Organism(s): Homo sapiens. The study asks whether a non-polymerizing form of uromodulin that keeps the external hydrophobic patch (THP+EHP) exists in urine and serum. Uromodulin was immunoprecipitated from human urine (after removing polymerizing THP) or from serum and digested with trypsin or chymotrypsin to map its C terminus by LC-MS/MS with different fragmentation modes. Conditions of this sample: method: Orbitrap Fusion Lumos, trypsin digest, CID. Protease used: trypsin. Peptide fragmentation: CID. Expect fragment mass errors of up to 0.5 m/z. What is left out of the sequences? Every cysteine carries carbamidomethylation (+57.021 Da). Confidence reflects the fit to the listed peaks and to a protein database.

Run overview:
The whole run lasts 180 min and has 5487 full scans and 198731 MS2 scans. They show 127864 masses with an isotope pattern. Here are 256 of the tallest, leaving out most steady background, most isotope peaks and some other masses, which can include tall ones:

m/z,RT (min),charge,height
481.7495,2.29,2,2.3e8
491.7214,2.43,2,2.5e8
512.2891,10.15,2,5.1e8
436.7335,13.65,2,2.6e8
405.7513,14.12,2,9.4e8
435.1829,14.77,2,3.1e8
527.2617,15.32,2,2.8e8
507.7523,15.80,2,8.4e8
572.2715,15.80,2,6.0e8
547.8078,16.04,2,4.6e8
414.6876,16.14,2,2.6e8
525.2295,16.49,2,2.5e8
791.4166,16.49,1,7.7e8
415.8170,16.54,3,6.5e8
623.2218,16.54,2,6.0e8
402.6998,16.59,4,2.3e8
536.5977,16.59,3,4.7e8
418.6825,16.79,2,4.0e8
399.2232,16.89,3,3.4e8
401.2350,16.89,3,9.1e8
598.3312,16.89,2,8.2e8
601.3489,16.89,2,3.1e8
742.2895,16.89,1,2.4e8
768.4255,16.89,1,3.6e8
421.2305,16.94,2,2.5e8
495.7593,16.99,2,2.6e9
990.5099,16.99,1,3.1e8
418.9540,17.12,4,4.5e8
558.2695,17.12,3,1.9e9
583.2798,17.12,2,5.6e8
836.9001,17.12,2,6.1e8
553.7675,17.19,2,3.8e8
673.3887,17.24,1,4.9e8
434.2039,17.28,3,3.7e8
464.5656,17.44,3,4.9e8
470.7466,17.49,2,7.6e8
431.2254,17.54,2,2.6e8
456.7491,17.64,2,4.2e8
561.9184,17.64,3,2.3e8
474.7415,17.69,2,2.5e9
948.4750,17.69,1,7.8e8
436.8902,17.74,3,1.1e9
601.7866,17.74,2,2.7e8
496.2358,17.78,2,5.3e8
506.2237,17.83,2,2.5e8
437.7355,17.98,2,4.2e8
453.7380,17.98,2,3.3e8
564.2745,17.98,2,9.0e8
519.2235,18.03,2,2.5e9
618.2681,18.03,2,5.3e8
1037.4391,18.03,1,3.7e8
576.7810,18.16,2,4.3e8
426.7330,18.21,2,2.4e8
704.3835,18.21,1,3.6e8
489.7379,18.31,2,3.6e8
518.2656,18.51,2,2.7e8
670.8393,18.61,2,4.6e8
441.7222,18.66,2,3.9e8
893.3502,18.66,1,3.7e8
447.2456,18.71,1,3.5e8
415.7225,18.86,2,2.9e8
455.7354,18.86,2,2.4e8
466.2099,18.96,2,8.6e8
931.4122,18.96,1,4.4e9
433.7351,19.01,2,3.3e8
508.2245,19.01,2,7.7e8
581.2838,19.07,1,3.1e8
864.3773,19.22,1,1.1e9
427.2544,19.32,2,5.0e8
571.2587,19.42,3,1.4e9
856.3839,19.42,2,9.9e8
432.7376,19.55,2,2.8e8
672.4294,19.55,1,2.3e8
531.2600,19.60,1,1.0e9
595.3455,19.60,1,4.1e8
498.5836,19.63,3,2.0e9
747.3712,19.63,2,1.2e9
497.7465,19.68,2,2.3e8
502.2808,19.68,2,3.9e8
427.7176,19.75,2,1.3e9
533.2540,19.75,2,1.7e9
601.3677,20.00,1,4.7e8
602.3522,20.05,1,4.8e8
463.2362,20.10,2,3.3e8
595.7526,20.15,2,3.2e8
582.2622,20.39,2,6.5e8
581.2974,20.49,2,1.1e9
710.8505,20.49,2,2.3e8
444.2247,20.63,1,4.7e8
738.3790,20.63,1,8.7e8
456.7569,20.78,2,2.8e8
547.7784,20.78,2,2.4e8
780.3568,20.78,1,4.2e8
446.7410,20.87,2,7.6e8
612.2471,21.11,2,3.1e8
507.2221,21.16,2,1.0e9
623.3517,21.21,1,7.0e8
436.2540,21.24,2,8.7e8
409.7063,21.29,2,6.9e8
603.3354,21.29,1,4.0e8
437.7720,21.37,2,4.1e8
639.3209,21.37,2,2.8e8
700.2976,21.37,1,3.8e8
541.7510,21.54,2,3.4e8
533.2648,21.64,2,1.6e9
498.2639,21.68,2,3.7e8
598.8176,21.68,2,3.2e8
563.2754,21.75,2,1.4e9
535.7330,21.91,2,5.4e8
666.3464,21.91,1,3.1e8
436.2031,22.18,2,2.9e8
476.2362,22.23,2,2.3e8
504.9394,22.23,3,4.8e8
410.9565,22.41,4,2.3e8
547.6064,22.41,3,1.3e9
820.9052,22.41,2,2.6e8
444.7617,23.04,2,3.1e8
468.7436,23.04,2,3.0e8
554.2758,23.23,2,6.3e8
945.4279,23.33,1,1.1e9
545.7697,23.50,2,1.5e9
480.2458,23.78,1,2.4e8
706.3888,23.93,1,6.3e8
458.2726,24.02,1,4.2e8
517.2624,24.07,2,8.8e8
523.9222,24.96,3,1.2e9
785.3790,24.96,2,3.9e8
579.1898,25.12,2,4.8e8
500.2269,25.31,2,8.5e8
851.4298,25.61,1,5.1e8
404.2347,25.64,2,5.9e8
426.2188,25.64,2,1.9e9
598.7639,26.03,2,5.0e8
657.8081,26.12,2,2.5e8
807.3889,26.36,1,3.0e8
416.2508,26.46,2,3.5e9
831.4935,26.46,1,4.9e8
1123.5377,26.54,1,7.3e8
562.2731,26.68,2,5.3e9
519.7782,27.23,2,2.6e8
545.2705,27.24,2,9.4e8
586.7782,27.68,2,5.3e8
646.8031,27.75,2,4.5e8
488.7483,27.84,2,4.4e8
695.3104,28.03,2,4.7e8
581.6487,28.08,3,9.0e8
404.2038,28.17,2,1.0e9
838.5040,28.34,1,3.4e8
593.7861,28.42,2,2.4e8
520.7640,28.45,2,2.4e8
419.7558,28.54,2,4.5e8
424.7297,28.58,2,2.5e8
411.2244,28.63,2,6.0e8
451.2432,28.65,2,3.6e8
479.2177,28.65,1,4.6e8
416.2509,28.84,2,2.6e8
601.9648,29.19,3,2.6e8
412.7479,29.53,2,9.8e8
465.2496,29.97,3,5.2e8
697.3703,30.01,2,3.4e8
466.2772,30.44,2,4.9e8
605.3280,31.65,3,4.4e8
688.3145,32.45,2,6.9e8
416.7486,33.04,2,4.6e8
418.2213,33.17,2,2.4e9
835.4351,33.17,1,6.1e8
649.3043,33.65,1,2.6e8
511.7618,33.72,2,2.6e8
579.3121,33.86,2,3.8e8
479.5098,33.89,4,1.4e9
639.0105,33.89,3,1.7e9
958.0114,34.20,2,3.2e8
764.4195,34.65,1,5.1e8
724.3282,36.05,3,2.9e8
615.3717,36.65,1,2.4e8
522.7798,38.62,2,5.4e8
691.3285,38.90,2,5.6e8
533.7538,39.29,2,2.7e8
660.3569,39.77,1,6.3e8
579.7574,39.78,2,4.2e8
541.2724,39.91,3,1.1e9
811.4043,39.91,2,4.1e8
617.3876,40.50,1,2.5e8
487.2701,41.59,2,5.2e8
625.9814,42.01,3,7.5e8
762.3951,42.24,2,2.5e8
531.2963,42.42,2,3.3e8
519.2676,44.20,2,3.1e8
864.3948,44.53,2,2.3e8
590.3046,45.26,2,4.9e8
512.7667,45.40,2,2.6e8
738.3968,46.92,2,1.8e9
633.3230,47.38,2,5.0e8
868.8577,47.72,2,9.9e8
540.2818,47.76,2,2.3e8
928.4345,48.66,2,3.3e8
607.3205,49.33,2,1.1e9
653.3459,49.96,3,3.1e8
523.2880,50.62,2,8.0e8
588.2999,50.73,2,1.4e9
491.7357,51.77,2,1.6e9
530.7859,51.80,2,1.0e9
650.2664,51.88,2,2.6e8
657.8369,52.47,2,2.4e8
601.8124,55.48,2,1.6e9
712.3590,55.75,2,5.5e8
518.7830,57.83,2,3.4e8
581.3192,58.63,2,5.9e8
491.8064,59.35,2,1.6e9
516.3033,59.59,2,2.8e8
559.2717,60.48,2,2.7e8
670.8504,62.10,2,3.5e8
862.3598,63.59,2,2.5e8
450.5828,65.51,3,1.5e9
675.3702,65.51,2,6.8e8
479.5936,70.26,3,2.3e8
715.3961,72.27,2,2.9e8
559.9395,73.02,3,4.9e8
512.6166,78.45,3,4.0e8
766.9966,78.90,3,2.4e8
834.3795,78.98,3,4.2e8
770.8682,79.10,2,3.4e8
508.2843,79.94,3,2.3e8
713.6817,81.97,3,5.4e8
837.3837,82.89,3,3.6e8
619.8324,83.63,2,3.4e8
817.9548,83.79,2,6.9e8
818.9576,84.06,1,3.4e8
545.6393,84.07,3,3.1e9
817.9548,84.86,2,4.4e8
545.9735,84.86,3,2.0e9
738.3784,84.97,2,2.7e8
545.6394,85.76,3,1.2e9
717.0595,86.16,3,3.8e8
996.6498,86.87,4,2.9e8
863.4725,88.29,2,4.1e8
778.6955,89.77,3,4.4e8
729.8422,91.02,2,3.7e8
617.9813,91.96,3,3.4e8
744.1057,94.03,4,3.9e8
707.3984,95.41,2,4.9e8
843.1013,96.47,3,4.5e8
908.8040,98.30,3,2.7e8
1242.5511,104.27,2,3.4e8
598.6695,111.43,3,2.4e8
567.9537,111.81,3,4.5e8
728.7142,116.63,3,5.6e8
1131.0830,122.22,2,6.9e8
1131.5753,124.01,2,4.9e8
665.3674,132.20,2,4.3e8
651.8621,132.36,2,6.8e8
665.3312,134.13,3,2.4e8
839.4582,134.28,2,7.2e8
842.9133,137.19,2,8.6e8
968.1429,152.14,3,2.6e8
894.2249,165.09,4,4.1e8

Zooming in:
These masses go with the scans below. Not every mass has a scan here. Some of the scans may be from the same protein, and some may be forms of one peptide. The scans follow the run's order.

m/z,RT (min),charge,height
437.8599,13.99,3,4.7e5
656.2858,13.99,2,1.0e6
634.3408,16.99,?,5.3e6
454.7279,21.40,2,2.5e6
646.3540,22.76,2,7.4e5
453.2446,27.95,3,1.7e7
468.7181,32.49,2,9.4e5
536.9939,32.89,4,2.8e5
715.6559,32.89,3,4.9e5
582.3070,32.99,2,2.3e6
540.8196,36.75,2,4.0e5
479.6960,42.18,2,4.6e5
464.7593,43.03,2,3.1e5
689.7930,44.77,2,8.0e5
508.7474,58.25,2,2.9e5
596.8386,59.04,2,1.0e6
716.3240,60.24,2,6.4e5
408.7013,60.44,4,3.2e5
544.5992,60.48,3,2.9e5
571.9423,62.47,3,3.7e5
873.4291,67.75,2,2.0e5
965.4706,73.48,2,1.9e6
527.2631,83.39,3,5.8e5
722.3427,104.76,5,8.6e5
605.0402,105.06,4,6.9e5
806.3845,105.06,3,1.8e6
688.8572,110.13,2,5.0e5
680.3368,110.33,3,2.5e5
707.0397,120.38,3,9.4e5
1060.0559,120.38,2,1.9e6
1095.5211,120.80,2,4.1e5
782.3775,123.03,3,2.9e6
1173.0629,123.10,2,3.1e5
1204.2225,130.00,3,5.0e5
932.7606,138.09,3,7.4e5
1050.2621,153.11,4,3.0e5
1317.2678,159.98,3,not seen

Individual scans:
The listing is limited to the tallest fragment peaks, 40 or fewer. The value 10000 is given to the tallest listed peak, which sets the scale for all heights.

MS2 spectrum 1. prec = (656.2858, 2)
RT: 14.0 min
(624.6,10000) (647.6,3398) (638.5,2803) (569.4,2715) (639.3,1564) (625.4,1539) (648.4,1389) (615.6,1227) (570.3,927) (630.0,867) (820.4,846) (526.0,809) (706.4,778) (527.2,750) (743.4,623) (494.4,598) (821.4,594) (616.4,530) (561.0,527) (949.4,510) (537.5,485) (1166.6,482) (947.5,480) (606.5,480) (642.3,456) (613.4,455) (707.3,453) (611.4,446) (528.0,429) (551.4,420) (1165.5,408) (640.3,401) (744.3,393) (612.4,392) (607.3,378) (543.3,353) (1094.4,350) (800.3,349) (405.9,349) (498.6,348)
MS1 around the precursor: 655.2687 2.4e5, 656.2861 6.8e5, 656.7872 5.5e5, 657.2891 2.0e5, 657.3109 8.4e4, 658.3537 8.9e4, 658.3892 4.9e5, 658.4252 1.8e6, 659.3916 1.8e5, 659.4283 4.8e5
Possible peptides: {"SSSTENHGFM[Oxidation]AK": 0.99}
Ions assigned: 647.6 (parent-H2O^2+); 569.4 (y5); 570.3 (y5 isotope); 820.4 (y7); 526.0 (y9^2+); 706.4 (y6); 743.4 (b7); 494.4 (y4-H2O); 949.4 (y8); 947.5 (b9); 707.3 (y6 isotope); 551.4 (y5-H2O); 1165.5 (b11); 744.3 (b7 isotope); 1094.4 (b10); 800.3 (b8)

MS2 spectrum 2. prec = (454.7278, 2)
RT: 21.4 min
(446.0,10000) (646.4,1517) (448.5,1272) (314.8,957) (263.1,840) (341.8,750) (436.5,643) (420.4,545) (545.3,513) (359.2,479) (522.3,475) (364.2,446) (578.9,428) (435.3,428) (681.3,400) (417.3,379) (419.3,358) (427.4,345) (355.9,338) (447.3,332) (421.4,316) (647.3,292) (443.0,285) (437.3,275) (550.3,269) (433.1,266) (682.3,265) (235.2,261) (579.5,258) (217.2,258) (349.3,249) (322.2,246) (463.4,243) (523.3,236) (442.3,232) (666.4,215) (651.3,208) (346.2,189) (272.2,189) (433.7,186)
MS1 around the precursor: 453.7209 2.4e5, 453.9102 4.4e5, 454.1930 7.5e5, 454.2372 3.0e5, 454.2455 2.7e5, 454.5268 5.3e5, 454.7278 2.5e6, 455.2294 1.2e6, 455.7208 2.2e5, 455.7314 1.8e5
Possible peptides: {"FDTVSSPR": 0.99}
Ions assigned: 446.0 (parent-H2O^2+); 646.4 (y6); 314.8 (y6-H2O^2+); 263.1 (b2); 545.3 (y5); 359.2 (y3); 522.3 (a5); 364.2 (b3); 435.3 (a4); 647.3 (y6 isotope); 550.3 (b5); 235.2 (a2); 346.2 (b3-H2O); 272.2 (y2)

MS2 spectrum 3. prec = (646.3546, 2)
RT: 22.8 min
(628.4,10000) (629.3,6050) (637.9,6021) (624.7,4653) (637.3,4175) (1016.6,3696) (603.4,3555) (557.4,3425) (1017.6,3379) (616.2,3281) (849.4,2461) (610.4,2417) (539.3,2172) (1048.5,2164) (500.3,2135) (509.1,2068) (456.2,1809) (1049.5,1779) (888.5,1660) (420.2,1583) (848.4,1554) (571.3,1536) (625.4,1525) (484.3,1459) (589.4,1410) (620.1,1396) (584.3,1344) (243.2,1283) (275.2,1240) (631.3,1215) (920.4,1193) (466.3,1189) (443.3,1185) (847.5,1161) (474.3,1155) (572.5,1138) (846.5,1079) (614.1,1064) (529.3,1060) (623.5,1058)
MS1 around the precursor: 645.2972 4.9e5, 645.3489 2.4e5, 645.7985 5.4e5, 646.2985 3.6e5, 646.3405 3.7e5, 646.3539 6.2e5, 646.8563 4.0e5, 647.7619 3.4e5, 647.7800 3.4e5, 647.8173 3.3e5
Possible peptides: {"FQGLQQTVDKK": 0.90}
Ions assigned: 637.3 (parent-H2O^2+); 1016.6 (y9); 509.1 (y9^2+); 275.2 (y2); 846.5 (y7)

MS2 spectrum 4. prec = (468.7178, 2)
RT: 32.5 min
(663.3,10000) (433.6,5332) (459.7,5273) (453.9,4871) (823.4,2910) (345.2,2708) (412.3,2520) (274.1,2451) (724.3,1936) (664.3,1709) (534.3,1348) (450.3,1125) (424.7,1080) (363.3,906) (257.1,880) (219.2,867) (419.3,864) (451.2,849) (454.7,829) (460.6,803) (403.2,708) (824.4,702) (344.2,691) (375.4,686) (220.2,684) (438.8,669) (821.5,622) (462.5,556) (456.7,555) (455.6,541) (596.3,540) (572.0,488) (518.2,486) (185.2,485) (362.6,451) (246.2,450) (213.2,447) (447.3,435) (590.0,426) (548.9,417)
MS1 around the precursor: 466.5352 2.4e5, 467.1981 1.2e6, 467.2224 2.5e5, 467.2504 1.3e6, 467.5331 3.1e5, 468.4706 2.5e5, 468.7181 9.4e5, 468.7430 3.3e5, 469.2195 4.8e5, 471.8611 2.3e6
Possible peptides: {"ICEDLMR": 0.95}
Ions assigned: 663.3 (y5); 459.7 (parent-H2O^2+); 823.4 (y6); 412.3 (y6^2+); 274.1 (b2); 664.3 (y5 isotope); 534.3 (y4); 257.1 (b2-NH3); 419.3 (y3); 403.2 (b3); 824.4 (y6 isotope); 518.2 (b4); 246.2 (a2)

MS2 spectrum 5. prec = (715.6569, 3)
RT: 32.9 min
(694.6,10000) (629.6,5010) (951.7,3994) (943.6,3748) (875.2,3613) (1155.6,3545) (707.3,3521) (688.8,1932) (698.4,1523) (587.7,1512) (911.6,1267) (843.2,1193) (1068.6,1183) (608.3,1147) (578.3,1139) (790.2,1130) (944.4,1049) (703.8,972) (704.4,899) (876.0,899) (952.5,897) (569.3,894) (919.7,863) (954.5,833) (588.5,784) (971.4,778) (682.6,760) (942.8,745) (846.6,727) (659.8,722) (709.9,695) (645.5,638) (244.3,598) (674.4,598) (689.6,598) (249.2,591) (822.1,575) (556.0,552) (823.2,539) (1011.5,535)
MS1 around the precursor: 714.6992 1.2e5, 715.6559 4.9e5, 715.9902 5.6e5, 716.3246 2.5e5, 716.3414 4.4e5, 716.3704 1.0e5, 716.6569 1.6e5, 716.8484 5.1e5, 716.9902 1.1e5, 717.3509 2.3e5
Possible peptides: {"CVHGICEDLM[Oxidation]REQAGEPK": 0.99}
Ions assigned: 694.6 (b11^2+); 629.6 (y6 or y16^3+); 951.7 (b16^2+); 943.6 (y16^2+); 875.2 (y15^2+); 587.7 (y10^2+); 790.2 (y13^2+); 971.4 (b8); 846.6 (y14^2+); 645.5 (y11^2+); 244.3 (y2)

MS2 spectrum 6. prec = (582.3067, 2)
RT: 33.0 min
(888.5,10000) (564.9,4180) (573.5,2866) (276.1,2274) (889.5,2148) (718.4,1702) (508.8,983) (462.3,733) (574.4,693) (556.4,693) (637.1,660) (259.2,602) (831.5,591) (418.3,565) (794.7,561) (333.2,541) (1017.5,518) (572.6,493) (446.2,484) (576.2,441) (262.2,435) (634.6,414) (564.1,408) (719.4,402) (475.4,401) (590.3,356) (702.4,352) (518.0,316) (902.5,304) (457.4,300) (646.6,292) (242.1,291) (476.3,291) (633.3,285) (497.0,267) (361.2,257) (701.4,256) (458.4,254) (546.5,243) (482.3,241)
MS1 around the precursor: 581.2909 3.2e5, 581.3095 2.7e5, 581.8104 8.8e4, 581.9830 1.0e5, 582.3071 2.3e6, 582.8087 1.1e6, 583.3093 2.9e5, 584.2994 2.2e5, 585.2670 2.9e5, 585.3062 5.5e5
Possible peptides: {"FQGLQQTVDK": 0.99}
Ions assigned: 888.5 (y8); 573.5 (parent-H2O^2+); 276.1 (b2); 889.5 (y8 isotope); 718.4 (y6); 508.8 (y9^2+); 462.3 (y4); 556.4 (b5-H2O); 259.2 (b2-NH3); 831.5 (y7); 418.3 (a4); 333.2 (b3); 1017.5 (b9); 446.2 (b4); 262.2 (y2); 719.4 (y6 isotope); 590.3 (y5); 702.4 (b6); 902.5 (b8); 361.2 (y3); 701.4 (y6-NH3)

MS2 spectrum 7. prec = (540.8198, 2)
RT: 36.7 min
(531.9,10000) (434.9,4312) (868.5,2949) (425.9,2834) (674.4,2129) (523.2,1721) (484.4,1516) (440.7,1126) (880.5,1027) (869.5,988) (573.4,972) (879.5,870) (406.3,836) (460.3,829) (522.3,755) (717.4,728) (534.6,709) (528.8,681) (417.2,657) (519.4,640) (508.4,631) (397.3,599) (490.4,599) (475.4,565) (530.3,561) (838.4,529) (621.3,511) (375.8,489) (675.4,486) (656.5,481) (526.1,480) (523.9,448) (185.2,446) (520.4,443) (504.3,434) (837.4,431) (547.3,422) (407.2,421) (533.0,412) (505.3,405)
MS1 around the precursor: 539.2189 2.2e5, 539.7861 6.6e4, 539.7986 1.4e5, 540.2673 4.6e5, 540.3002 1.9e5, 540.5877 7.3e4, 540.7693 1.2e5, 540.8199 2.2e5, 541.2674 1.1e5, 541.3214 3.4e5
Possible peptides: {"IVGHTLWVR": 0.99}
Ions assigned: 531.9 (parent-H2O^2+); 434.9 (y7^2+); 868.5 (y7); 425.9 (y7-H2O^2+); 674.4 (y5); 484.4 (y8^2+); 869.5 (y7 isotope); 573.4 (y4); 406.3 (y6^2+); 460.3 (y3); 508.4 (b5); 490.4 (b5-H2O); 621.3 (b6); 675.4 (y5 isotope); 656.5 (y5-H2O); 185.2 (a2)

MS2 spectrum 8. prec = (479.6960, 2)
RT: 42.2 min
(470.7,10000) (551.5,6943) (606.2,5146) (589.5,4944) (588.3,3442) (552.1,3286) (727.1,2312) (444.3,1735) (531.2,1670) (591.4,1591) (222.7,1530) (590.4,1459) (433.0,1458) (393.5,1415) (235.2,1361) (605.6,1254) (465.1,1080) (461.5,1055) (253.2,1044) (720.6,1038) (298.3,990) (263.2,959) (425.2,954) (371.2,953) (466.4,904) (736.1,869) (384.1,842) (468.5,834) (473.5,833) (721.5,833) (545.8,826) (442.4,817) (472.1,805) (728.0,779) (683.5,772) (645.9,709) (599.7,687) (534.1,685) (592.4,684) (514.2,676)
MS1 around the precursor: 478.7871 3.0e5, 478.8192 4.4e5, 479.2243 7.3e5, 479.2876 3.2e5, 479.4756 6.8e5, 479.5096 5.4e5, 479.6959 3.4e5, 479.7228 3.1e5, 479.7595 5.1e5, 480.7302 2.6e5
Possible peptides: {"[Gln->pyro-Glu]-QCVYMM[Oxidation]K": 0.50, "[Gln->pyro-Glu]-QCVYM[Oxidation]MK": 0.30}
The doubt is over which residue is modified.
Ions assigned, taking the likeliest candidate: 470.7 (parent-H2O^2+); 588.3 (y4); 425.2 (y3); 371.2 (b3); 534.1 (b4)

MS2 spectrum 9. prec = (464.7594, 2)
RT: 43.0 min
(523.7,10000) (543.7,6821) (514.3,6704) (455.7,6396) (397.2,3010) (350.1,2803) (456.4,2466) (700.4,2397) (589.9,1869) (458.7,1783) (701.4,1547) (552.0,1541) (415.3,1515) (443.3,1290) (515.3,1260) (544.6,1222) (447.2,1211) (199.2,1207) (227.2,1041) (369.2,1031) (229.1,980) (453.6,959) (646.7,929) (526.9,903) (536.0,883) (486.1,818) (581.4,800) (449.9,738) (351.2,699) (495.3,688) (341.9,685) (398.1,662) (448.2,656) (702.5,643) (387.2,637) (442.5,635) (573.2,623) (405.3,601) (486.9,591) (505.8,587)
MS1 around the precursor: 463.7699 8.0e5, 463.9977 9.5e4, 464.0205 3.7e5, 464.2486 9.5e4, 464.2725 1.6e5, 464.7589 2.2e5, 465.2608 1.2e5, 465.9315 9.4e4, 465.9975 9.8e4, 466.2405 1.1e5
Possible peptides: {"LDSVPELR": 0.25}
Ions assigned: 514.3 (y4); 455.7 (parent-H2O^2+); 397.2 (b4-H2O); 700.4 (y6); 415.3 (b4); 515.3 (y4 isotope); 229.1 (b2); 398.1 (b4-H2O isotope); 387.2 (a4)

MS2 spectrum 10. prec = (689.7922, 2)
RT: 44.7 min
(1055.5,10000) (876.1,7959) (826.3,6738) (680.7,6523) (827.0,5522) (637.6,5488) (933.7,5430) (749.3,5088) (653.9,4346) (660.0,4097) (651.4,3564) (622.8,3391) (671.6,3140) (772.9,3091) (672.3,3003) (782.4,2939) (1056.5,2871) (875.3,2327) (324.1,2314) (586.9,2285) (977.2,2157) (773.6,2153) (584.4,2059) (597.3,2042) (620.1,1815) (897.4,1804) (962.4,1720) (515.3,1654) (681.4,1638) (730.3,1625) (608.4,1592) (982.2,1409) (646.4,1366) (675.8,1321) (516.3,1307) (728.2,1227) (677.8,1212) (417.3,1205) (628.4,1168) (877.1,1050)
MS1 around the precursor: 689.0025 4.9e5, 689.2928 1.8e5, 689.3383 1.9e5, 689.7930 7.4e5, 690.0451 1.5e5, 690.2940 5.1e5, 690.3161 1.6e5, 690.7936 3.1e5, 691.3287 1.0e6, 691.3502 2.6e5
Possible peptides: {"YCGTDMPHPITS": 0.99}
Ions assigned: 1055.5 (y10); 680.7 (parent-H2O^2+); 651.4 (y6); 782.4 (y7); 1056.5 (y10 isotope); 324.1 (b2); 586.9 (b10^2+); 597.3 (b5); 897.4 (y8); 962.4 (b8); 608.4 (y11^2+); 728.2 (b6); 417.3 (y4)

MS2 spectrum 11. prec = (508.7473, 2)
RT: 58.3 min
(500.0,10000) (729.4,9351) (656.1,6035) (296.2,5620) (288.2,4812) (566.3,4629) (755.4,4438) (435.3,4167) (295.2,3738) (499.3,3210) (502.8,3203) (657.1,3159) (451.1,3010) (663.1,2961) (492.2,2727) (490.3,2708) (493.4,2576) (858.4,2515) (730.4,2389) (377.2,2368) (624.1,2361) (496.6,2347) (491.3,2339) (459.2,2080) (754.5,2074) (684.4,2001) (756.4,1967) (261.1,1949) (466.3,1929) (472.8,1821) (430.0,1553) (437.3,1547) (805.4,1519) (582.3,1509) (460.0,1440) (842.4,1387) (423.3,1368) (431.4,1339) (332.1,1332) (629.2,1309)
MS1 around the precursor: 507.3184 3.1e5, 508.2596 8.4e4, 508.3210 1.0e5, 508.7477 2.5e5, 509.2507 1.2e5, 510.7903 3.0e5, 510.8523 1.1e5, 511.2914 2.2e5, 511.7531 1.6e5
Possible peptides: {"TGEYMFIR": 0.99}
Ions assigned: 500.0 (parent-H2O^2+); 729.4 (y5); 288.2 (y2); 566.3 (y4); 435.3 (y3); 451.1 (b4); 858.4 (y6); 730.4 (y5 isotope); 430.0 (y6^2+); 582.3 (b5); 842.4 (b7)

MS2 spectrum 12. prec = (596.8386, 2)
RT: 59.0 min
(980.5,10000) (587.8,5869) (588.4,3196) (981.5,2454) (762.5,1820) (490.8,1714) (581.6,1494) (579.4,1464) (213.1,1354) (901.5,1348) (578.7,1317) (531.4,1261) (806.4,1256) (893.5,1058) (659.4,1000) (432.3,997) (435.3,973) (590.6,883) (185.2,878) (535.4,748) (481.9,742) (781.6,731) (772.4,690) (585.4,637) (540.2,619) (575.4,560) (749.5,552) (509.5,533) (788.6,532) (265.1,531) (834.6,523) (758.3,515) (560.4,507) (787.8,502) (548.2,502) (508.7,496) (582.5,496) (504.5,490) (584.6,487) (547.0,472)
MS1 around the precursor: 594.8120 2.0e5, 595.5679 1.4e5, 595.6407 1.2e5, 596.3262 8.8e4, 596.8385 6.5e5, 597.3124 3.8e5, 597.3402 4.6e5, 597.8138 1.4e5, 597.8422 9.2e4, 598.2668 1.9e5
Possible peptides: {"IVSSGNSLFLR": 0.99}
Ions assigned: 980.5 (y9); 587.8 (parent-H2O^2+); 981.5 (y9 isotope); 490.8 (y9^2+); 213.1 (b2); 531.4 (y4-NH3 or y10-H2O^2+); 806.4 (y7); 893.5 (y8); 435.3 (y3); 185.2 (a2); 749.5 (y6); 788.6 (y7-H2O); 758.3 (b8)

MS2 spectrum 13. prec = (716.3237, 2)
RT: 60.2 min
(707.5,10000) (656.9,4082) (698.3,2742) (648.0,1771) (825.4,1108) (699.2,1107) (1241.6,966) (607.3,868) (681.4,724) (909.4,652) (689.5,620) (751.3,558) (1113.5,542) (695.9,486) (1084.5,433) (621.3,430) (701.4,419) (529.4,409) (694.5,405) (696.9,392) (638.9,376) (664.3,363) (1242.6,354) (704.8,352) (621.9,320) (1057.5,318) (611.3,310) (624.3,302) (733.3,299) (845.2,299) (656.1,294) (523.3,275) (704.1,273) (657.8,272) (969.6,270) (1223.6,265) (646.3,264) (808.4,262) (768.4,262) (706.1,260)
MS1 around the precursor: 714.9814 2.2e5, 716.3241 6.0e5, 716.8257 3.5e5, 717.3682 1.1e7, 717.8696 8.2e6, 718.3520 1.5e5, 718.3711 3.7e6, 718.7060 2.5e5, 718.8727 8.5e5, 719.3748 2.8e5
Possible peptides: {"FISDGSGSGTGFQAT": 0.99}
Ions assigned: 707.5 (parent-H2O^2+); 825.4 (y9); 1241.6 (b13); 607.3 (b6); 681.4 (y7); 909.4 (b10); 1113.5 (b12); 1084.5 (y12); 1242.6 (b13 isotope); 624.3 (y6); 733.3 (b8-H2O); 523.3 (y5); 969.6 (y11); 1223.6 (b13-H2O); 646.3 (b7-H2O); 768.4 (y8)

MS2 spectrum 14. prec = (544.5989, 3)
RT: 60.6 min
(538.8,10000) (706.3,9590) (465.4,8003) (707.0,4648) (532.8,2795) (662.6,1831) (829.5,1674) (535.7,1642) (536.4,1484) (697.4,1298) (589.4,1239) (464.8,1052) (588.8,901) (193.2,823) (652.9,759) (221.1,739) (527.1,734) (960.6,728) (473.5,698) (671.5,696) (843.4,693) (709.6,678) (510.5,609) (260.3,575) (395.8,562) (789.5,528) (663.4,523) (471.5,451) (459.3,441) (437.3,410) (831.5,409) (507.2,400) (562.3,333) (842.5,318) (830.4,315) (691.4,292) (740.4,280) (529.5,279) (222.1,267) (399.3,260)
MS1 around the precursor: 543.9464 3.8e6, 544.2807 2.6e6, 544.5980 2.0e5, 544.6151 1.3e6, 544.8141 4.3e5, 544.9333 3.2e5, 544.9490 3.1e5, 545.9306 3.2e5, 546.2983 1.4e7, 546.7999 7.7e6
Possible peptides: {"LTIHDFDVEYHSR": 0.99}
Ions assigned: 538.8 (parent-H2O^3+); 465.4 (b4); 535.7 (b9^2+); 652.9 (y10^2+); 395.8 (y6^2+); 471.5 (b8^2+); 842.5 (b7); 691.4 (y5); 399.3 (y3)

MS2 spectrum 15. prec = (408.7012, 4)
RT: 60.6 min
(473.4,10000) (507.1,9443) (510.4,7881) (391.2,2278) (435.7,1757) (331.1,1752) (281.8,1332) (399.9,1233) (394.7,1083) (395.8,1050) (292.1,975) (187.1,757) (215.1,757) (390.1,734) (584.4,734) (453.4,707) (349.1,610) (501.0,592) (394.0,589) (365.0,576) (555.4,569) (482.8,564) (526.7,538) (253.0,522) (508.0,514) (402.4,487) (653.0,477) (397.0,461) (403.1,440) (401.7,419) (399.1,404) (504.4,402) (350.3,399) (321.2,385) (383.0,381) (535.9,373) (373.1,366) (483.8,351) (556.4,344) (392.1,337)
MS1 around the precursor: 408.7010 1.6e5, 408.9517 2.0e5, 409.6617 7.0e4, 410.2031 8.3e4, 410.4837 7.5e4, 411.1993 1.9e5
Possible peptides: {"LTIHDFDVEYHSR": 0.99}
Ions assigned: 473.4 (y11^3+); 507.1 (y12^3+); 435.7 (y10^3+); 281.8 (y4^2+ or b5-H2O^2+); 215.1 (b2); 584.4 (y9^2+); 453.4 (y7^2+); 653.0 (y10^2+); 535.9 (b9^2+)

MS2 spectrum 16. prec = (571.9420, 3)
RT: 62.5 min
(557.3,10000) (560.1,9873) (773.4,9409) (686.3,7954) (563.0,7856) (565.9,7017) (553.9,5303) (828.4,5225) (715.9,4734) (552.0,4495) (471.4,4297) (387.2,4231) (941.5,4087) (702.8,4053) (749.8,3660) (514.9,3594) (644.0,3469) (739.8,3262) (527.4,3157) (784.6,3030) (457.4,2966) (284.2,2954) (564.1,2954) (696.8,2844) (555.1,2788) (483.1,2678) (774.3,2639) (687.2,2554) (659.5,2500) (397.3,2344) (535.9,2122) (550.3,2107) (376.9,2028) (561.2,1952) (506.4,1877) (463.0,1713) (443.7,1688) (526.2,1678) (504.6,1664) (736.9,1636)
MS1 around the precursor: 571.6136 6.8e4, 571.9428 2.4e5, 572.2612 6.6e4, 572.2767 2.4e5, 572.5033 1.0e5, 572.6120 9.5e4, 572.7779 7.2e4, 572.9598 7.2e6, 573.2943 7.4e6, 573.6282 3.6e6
Possible peptides: {"IKLNDEDLSECLHQ": 0.99}
Ions assigned: 557.3 (y4); 773.4 (y6); 686.3 (y5); 828.4 (b7); 715.9 (b12^2+); 471.4 (b8^2+); 387.2 (y6^2+); 941.5 (b8); 514.9 (b9^2+); 784.6 (b13^2+); 284.2 (y2); 774.3 (y6 isotope); 687.2 (y5 isotope); 659.5 (b11^2+); 397.3 (y3); 443.7 (y7^2+); 736.9 (y12^2+)

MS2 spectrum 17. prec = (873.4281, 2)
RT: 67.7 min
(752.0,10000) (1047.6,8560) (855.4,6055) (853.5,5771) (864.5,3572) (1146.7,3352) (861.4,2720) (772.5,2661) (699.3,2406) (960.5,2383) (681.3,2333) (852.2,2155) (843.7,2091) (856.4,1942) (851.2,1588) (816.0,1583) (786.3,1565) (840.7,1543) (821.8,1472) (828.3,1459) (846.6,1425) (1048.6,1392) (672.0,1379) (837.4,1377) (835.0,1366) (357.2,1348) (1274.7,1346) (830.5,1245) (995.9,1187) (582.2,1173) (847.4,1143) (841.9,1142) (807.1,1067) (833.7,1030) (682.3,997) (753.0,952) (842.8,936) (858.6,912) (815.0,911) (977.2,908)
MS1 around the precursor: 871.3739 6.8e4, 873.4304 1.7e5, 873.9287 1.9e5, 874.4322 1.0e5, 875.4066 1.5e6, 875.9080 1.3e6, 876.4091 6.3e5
Possible peptides: {"ENPMQVSSTGNELAIR": 0.90}
Ions assigned: 752.0 (y14^2+); 1047.6 (y10); 855.4 (b8-H2O); 864.5 (parent-H2O^2+); 1146.7 (y11); 772.5 (y7); 699.3 (b6); 960.5 (y9); 681.3 (b6-H2O); 786.3 (b7); 1048.6 (y10 isotope); 1274.7 (y12); 582.2 (b5-H2O)

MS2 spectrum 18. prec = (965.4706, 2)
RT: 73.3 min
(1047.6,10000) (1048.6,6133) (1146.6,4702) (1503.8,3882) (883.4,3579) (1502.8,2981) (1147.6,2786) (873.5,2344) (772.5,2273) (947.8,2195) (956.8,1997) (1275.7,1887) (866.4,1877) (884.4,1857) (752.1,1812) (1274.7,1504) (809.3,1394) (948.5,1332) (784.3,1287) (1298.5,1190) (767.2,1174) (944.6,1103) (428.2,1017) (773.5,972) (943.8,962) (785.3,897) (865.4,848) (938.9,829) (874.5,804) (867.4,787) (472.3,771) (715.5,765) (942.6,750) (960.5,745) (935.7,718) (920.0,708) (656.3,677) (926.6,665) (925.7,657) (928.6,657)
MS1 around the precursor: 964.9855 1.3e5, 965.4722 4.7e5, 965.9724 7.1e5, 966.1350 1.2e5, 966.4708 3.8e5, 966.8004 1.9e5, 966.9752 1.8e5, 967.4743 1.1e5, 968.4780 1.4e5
Against scan 17, the neutral mass is about 184.09 Da heavier. The peaks in common include scan 17's y7, y9, y10, y11, y12 and y14^2+. Shifted by that mass: that scan's b6 to 883.4 (b8 here).
Possible peptides: {"SPENPMQVSSTGNELAIR": 0.99}
Ions assigned: 1047.6 (y10); 1048.6 (y10 isotope); 1146.6 (y11); 883.4 (b8); 1502.8 (y14); 1147.6 (y11 isotope); 873.5 (y8); 772.5 (y7); 956.8 (parent-H2O^2+); 866.4 (b8-NH3); 884.4 (b8 isotope); 752.1 (y14^2+); 1274.7 (y12); 809.3 (y15^2+); 784.3 (b7); 767.2 (b7-NH3); 428.2 (b4); 773.5 (y7 isotope); 865.4 (b8-H2O); 874.5 (y8 isotope); 867.4 (b8-NH3 isotope); 472.3 (y4); 715.5 (y6); 942.6 (y9-H2O); 960.5 (y9); 656.3 (b6)

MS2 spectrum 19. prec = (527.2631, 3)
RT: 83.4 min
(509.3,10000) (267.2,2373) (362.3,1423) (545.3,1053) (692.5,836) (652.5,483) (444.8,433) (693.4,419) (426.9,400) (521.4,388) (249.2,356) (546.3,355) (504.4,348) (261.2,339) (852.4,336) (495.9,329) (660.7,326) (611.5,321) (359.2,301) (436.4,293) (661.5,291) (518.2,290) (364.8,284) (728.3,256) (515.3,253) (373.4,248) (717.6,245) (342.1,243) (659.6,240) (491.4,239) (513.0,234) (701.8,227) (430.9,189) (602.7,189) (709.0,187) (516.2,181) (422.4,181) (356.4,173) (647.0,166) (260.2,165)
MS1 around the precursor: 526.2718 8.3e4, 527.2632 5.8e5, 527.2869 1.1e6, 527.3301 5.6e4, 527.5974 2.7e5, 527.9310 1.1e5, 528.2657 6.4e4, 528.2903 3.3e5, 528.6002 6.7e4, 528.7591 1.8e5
Possible peptides: {"YVHDVNCFWVIK": 0.99}
Ions assigned: 509.3 (b8-H2O^2+); 545.3 (y4); 692.5 (y5); 444.8 (b7^2+); 693.4 (y5 isotope); 426.9 (y6^2+); 546.3 (y4 isotope); 852.4 (y6); 660.7 (b10^2+); 611.5 (b9^2+); 359.2 (y3); 518.2 (b8^2+); 364.8 (b6^2+); 728.3 (b6); 515.3 (b4); 659.6 (y10^2+)

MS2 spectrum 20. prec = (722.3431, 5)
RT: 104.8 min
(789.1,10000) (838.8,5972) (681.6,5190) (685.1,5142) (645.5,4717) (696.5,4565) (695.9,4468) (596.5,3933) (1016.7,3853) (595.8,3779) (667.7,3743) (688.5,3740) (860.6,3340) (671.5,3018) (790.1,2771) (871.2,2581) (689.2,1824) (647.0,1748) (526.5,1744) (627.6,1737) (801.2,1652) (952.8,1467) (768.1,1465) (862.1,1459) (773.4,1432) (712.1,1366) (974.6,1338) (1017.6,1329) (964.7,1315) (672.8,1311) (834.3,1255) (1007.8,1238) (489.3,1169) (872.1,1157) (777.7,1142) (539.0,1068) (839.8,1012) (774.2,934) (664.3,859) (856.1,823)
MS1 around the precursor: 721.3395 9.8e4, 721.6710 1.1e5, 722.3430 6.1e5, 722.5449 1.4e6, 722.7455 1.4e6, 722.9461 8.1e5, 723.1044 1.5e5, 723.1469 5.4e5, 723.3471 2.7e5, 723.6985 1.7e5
Possible peptides: {"VASPFWPENYPHNSNYQWTVNVN[Deamidated]ASHVVHGR": 0.55, "VASPFWPENYPHNSNYQWTVN[Deamidated]VNASHVVHGR": 0.25}
The doubt is over which residue is modified.
Ions assigned, taking the likeliest candidate: 789.1 (y14^2+); 645.5 (y12^2+); 695.9 (y13^2+); 1016.7 (b17^2+); 595.8 (y11^2+); 688.5 (b6); 871.2 (b15^2+); 952.8 (b16^2+); 773.4 (y7-H2O); 489.3 (y9^2+); 539.0 (y10^2+); 774.2 (y7-H2O isotope)

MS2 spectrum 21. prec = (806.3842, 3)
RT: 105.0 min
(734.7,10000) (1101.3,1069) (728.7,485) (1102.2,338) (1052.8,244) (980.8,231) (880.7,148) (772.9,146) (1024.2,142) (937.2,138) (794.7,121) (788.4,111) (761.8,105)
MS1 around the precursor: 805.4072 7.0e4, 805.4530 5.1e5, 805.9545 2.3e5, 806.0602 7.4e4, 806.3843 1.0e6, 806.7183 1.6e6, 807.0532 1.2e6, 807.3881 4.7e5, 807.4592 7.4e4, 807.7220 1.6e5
Possible peptides: {"TDPGSSIQLTIHDFDVEYHSR": 0.90}
Ions assigned: 734.7 (y19^3+); 1101.3 (y19^2+); 1052.8 (y18^2+); 980.8 (y16^2+)

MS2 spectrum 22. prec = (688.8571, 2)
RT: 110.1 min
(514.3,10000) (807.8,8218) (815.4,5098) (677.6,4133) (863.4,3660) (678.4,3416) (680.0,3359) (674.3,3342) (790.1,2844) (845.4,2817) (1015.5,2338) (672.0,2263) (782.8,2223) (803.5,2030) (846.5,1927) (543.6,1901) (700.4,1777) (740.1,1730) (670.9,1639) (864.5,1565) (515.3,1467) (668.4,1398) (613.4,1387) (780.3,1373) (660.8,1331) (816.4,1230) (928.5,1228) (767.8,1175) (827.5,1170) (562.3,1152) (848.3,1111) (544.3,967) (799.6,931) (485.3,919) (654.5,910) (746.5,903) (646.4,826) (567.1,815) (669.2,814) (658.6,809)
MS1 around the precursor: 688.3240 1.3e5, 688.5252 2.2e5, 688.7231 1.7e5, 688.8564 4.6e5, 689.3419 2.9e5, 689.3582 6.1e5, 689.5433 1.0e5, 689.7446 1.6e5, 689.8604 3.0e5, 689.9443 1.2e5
Possible peptides: {"FN[Deamidated]VSLDSVPELR": 0.98}
Ions assigned: 514.3 (y4); 815.4 (y7); 863.4 (b8); 680.0 (parent-H2O^2+); 845.4 (b8-H2O); 1015.5 (y9); 846.5 (b8-H2O isotope); 700.4 (y6); 864.5 (b8 isotope); 515.3 (y4 isotope); 613.4 (y5); 816.4 (y7 isotope); 928.5 (y8); 562.3 (b5); 544.3 (b5-H2O)

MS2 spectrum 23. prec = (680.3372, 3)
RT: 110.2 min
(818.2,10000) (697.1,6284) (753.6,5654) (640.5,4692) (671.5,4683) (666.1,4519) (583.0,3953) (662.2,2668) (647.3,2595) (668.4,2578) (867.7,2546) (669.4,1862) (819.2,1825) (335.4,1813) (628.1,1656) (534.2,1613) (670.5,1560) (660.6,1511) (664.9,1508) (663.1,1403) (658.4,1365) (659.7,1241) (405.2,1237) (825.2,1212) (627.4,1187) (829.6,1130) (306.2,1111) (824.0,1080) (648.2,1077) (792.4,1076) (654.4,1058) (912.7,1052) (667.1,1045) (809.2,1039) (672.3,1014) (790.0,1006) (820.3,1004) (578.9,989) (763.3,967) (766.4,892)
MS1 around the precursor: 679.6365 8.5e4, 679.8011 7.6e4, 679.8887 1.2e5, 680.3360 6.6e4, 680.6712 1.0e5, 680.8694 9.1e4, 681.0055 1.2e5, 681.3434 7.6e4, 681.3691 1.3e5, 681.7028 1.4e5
Possible peptides: {"[Carbamyl]-DFVEILDGGHEDAPLRGR": 0.40}
Ions assigned: 818.2 (y15^2+); 697.1 (y13^2+); 753.6 (y14^2+); 640.5 (y12^2+); 583.0 (y11^2+); 647.3 (b5); 867.7 (y16^2+); 335.4 (y6^2+); 534.2 (b4); 405.2 (b3); 306.2 (b2); 648.2 (b5 isotope); 578.9 (y16^3+); 766.4 (y7-H2O)

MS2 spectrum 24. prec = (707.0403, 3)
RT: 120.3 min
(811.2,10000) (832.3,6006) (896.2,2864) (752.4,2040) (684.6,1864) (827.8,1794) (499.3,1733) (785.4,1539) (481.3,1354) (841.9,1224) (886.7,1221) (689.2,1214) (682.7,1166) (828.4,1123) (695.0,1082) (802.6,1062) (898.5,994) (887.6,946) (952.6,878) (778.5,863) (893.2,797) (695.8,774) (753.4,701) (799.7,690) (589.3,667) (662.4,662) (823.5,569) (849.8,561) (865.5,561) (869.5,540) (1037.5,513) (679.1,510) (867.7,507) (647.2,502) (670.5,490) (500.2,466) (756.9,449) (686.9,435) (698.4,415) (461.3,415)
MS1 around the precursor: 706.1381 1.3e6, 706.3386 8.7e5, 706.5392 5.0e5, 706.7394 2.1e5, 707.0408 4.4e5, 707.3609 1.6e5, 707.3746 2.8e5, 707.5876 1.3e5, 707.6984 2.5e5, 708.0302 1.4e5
Possible peptides: {"GSAIGLPQN[Deamidated]ISSQIYQLNSK": 0.60, "GSAIGLPQNISSQ[Deamidated]IYQLNSK": 0.15, "GSAIGLPQ[Deamidated]NISSQIYQLNSK": 0.10}
The doubt is over which residue is modified.
Ions assigned, taking the likeliest candidate: 811.2 (y14^2+); 896.2 (y16^2+); 752.4 (y6); 684.6 (b14^2+); 499.3 (b6); 481.3 (b6-H2O); 886.7 (b17^2+); 952.6 (b10 or y17^2+); 753.4 (y6 isotope); 589.3 (y5); 865.5 (y7); 867.7 (y15^2+); 500.2 (b6 isotope); 756.9 (b15-H2O^2+); 698.4 (y12^2+); 461.3 (y4)

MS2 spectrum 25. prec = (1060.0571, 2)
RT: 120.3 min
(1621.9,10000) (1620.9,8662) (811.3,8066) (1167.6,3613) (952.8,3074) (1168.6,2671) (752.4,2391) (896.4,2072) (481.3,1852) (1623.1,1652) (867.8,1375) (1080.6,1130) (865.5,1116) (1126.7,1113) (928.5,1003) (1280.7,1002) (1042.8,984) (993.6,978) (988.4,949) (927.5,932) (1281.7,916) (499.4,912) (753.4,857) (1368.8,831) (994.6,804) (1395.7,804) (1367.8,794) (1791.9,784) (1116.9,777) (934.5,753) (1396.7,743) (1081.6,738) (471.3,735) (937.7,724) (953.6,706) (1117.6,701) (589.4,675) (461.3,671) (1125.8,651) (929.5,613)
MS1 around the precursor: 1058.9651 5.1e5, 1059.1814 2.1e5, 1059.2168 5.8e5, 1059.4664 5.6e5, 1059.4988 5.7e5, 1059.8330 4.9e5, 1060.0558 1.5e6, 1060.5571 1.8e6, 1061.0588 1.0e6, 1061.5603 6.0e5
Possible peptides: {"GSAIGLPQN[Deamidated]ISSQIYQLNSK": 0.80, "GSAIGLPQNISSQ[Deamidated]IYQLNSK": 0.10}
The doubt is over which residue is modified.
Ions assigned, taking the likeliest candidate: 1621.9 (y14 isotope); 1620.9 (y14); 811.3 (y14^2+); 1167.6 (y10); 952.8 (y17^2+); 1168.6 (y10 isotope); 752.4 (y6); 896.4 (y16^2+); 481.3 (b6-H2O); 867.8 (y15^2+); 1080.6 (y9); 865.5 (y7); 1126.7 (b12); 1280.7 (y11); 993.6 (y8); 988.4 (y18^2+); 1281.7 (y11 isotope); 499.4 (b6); 753.4 (y6 isotope); 1368.8 (b14 isotope); 1395.7 (y12); 1367.8 (b14); 934.5 (b10-H2O); 1396.7 (y12 isotope); 1081.6 (y9 isotope); 471.3 (a6); 589.4 (y5); 461.3 (y4)

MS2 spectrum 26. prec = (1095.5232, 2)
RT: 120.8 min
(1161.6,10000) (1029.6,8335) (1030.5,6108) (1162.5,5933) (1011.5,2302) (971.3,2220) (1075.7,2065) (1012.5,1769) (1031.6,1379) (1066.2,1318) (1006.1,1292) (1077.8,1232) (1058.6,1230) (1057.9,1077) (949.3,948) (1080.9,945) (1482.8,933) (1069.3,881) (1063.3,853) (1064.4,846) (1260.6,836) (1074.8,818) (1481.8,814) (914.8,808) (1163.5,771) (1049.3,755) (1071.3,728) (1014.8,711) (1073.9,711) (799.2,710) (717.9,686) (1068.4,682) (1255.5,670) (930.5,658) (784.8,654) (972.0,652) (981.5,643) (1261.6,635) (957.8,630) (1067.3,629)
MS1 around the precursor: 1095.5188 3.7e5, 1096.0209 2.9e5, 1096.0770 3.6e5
Possible peptides: {"LWTGALCQVPQQVCGESLSG": 0.60}
Ions assigned: 1161.6 (y11); 1029.6 (b9); 1030.5 (b9 isotope); 1162.5 (y11 isotope); 1011.5 (b9-H2O); 1482.8 (b13 isotope); 1064.4 (y10); 1260.6 (y12); 1481.8 (b13); 930.5 (b8); 1261.6 (y12 isotope)

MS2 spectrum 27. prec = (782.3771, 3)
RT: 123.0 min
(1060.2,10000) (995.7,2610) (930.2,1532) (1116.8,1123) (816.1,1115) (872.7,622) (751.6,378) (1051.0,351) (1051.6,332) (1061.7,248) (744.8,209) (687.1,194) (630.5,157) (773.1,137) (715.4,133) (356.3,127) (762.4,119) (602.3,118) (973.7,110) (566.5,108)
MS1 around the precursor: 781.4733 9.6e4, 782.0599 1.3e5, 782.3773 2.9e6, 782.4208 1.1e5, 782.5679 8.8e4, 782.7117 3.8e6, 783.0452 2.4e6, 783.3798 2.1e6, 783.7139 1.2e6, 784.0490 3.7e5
Possible peptides: {"ILEMDIEEIQNCYYDKLR": 0.99}
Ions assigned: 1060.2 (y16^2+); 995.7 (y15^2+); 930.2 (y14^2+); 1116.8 (y17^2+); 816.1 (y12^2+); 872.7 (y13^2+); 751.6 (y11^2+); 1051.0 (y16-H2O^2+); 715.4 (b6); 356.3 (b3); 602.3 (b5)

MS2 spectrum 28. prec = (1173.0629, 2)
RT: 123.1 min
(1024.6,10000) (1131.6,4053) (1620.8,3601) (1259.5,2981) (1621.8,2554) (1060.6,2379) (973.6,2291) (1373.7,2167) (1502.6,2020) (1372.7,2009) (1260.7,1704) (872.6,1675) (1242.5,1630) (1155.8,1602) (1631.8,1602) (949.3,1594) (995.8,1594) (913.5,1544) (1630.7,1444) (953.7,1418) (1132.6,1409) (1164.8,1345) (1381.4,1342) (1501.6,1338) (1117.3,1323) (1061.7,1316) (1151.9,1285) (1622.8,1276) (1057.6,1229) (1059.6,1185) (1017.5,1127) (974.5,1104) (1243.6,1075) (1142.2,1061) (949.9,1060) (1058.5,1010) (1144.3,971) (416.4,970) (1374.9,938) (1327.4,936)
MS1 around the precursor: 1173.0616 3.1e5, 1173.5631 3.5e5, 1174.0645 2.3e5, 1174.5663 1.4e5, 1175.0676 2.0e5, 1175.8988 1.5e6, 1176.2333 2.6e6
Possible peptides: {"ILEMDIEEIQNCYYDKLR": 0.99}
Ions assigned: 1131.6 (y8); 1259.5 (y9); 1373.7 (y10 isotope); 1372.7 (y10); 1260.7 (y9 isotope); 872.6 (y13^2+); 1242.5 (y9-NH3); 1631.8 (y12 isotope); 1630.7 (y12); 1132.6 (y8 isotope); 1501.6 (y11); 1017.5 (y7); 1243.6 (y9-NH3 isotope); 416.4 (y3)

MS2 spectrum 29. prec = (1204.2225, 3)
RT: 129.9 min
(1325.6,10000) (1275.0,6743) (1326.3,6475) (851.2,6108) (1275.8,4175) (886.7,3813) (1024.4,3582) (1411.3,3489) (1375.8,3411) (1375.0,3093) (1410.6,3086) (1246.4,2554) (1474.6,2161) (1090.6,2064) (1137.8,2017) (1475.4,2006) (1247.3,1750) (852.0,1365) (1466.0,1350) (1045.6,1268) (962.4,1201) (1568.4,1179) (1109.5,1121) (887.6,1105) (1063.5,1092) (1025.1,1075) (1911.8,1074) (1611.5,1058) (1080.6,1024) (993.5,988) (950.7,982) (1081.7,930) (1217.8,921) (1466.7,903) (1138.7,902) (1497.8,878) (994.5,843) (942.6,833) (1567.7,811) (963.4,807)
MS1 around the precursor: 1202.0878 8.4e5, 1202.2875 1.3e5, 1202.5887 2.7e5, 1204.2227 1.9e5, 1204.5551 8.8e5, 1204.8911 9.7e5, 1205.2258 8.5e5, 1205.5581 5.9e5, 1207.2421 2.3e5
Possible peptides: {"GFNASWQAVTGGCGGIFQAPSGEIHSPN[Deamidated]YPSPYR": 0.75, "GFNASWQAVTGGCGGIFQ[Deamidated]APSGEIHSPNYPSPYR": 0.15}
The doubt is over which residue is modified.
Ions assigned, taking the likeliest candidate: 1325.6 (y25^2+); 1275.0 (y24^2+); 1024.4 (y18^2+); 1375.0 (y26^2+); 1410.6 (y27^2+); 1246.4 (y23^2+); 1474.6 (y28^2+); 1137.8 (y21^2+); 1045.6 (y29^3+ or b10-NH3); 1109.5 (y20^2+); 1063.5 (y9-H2O); 1611.5 (y30^2+); 1567.7 (y29^2+)

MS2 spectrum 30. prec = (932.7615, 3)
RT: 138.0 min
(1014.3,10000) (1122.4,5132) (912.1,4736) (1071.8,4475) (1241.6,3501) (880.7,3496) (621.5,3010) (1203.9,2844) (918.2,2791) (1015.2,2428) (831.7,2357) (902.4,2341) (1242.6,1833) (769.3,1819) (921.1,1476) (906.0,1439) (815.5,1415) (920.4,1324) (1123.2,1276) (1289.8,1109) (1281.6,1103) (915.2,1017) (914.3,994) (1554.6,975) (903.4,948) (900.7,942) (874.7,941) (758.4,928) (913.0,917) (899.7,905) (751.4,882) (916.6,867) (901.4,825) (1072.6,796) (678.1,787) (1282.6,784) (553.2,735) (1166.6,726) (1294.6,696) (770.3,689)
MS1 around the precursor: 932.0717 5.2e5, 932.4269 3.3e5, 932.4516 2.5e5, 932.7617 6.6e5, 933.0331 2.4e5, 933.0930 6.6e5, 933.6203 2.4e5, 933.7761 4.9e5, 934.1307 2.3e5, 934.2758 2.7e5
Possible peptides: {"CGGN[Deamidated]YTDPEGELFLPELSGPFTHTR via the M+1 peak": 0.90}
Ions assigned: 1014.3 (y18^2+); 1122.4 (y20^2+); 1071.8 (y19^2+); 1241.6 (y11); 621.5 (y11^2+); 1203.9 (y21^2+); 902.4 (y8); 1242.6 (y11 isotope); 769.3 (b7); 815.5 (y7); 1289.8 (y23^2+); 1554.6 (b14); 903.4 (y8 isotope); 758.4 (y6); 751.4 (y13^2+); 678.1 (y12^2+); 553.2 (b5); 1294.6 (b12); 770.3 (b7 isotope)

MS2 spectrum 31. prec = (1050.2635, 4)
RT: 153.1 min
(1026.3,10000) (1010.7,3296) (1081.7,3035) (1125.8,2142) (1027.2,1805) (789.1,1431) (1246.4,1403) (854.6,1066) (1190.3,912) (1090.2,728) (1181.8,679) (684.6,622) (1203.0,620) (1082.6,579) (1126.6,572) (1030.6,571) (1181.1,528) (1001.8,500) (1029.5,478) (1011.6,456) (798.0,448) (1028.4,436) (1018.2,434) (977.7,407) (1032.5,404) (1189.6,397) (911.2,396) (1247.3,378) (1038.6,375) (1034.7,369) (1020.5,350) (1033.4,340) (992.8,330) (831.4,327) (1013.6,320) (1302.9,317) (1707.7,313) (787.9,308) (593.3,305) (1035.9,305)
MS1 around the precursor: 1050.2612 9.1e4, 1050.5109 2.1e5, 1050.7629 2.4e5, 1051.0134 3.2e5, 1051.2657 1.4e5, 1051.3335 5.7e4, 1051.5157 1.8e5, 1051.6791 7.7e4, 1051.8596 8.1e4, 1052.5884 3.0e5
Possible peptides: {"FPANYPNNQN[Deamidated]CSWIIQAQPPLNHITLSFTHFELER": 0.25, "FPANYPNN[Deamidated]QNCSWIIQAQPPLNHITLSFTHFELER": 0.25, "FPANYPN[Deamidated]NQNCSWIIQAQPPLNHITLSFTHFELER": 0.25, "FPANYPNNQ[Deamidated]NCSWIIQAQPPLNHITLSFTHFELER": 0.10}
The doubt is over which residue is modified.
Ions assigned, taking the likeliest candidate: 1026.3 (y17^2+); 1010.7 (b17^2+); 1125.8 (y19^2+); 789.1 (b13-H2O^2+); 1246.4 (y21^2+); 854.6 (b14^2+); 1090.2 (y18^2+); 684.6 (y17^3+); 1029.5 (b9-NH3); 977.7 (y16^2+); 1189.6 (y20^2+); 831.4 (y21^3+); 1302.9 (y22^2+); 1707.7 (b14); 593.3 (b5)

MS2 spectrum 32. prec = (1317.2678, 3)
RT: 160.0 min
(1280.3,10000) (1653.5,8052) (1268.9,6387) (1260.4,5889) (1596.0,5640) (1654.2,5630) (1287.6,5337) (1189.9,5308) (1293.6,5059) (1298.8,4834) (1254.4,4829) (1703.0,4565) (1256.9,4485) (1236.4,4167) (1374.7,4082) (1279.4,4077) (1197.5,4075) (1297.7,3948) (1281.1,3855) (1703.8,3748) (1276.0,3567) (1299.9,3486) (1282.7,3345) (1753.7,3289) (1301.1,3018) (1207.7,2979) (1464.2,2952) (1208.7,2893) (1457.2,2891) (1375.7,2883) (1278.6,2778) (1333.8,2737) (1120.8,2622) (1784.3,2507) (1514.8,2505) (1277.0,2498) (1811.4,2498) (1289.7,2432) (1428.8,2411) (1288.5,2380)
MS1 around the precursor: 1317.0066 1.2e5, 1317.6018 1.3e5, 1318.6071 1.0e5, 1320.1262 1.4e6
Possible peptides: unidentified

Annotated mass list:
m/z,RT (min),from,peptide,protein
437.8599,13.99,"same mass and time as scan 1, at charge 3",SSSTENHGFM[Oxidation]AK,CUBN
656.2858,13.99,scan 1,SSSTENHGFM[Oxidation]AK,CUBN
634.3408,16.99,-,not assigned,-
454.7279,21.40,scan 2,FDTVSSPR,CUBN
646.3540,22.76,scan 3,FQGLQQTVDKK,CUBN
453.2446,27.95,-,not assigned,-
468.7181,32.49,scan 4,ICEDLMR,CUBN
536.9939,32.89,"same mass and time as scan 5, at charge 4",CVHGICEDLM[Oxidation]REQAGEPK,CUBN
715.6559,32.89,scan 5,CVHGICEDLM[Oxidation]REQAGEPK,CUBN
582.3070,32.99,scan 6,FQGLQQTVDK,CUBN
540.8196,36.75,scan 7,IVGHTLWVR,CUBN
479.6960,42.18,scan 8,[Gln->pyro-Glu]-QCVYMM[Oxidation]K (uncertain),"CUBN, if the peptide is right"
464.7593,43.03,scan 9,LDSVPELR (only a guess),"NAAA, if the peptide is right"
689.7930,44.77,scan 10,YCGTDMPHPITS,CUBN
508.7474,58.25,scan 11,TGEYMFIR,CUBN
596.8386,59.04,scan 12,IVSSGNSLFLR,CUBN
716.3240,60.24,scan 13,FISDGSGSGTGFQAT,CUBN
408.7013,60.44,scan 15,LTIHDFDVEYHSR,CUBN
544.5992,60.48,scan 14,LTIHDFDVEYHSR,CUBN
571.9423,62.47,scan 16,IKLNDEDLSECLHQ,CUBN
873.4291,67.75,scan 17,ENPMQVSSTGNELAIR,CUBN
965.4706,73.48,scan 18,SPENPMQVSSTGNELAIR,CUBN
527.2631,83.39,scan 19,YVHDVNCFWVIK,CUBN
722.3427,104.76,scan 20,VASPFWPENYPHNSNYQWTVNVN[Deamidated]ASHVVHGR (uncertain),"CUBN, if the peptide is right"
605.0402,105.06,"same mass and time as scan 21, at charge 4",TDPGSSIQLTIHDFDVEYHSR,CUBN
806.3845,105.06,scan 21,TDPGSSIQLTIHDFDVEYHSR,CUBN
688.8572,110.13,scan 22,FN[Deamidated]VSLDSVPELR,NAAA
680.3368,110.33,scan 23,[Carbamyl]-DFVEILDGGHEDAPLRGR (only a guess),"CUBN, if the peptide is right"
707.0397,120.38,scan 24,GSAIGLPQN[Deamidated]ISSQIYQLNSK (site uncertain),CUBN
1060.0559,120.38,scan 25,GSAIGLPQN[Deamidated]ISSQIYQLNSK (site uncertain),CUBN
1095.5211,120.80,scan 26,LWTGALCQVPQQVCGESLSG (uncertain),"CUBN, if the peptide is right"
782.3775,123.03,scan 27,ILEMDIEEIQNCYYDKLR,CUBN
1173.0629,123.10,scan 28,ILEMDIEEIQNCYYDKLR,CUBN
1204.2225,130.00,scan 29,GFNASWQAVTGGCGGIFQAPSGEIHSPN[Deamidated]YPSPYR (site uncertain),CUBN
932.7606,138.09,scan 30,CGGN[Deamidated]YTDPEGELFLPELSGPFTHTR via the M+1 peak,CUBN
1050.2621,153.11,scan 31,FPANYPNNQN[Deamidated]CSWIIQAQPPLNHITLSFTHFELER (only a guess),"CUBN, if the peptide is right"
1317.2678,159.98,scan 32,not assigned,-

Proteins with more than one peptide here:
- Scans 1, 2, 3, 4, 5, 6, 7, 10, 11, 12, 13, 14, 15, 16, 17, 18, 19, 21, 24, 25, 27, 28, 29 and 30: 21 peptides of Cubilin (CUBN, O60494). These scans cover residues 71-84, 97-116, 124-134, 225-242, 494-505, 708-732, 913-924, 1423-1443, 1470-1487, 1498-1531, 1590-1600, 1629-1636, 1696-1707, 1823-1846, 1894-1911 and 2065-2072 of its 3623 residues. Scans 8, 20, 23, 26 and 31 may belong here too.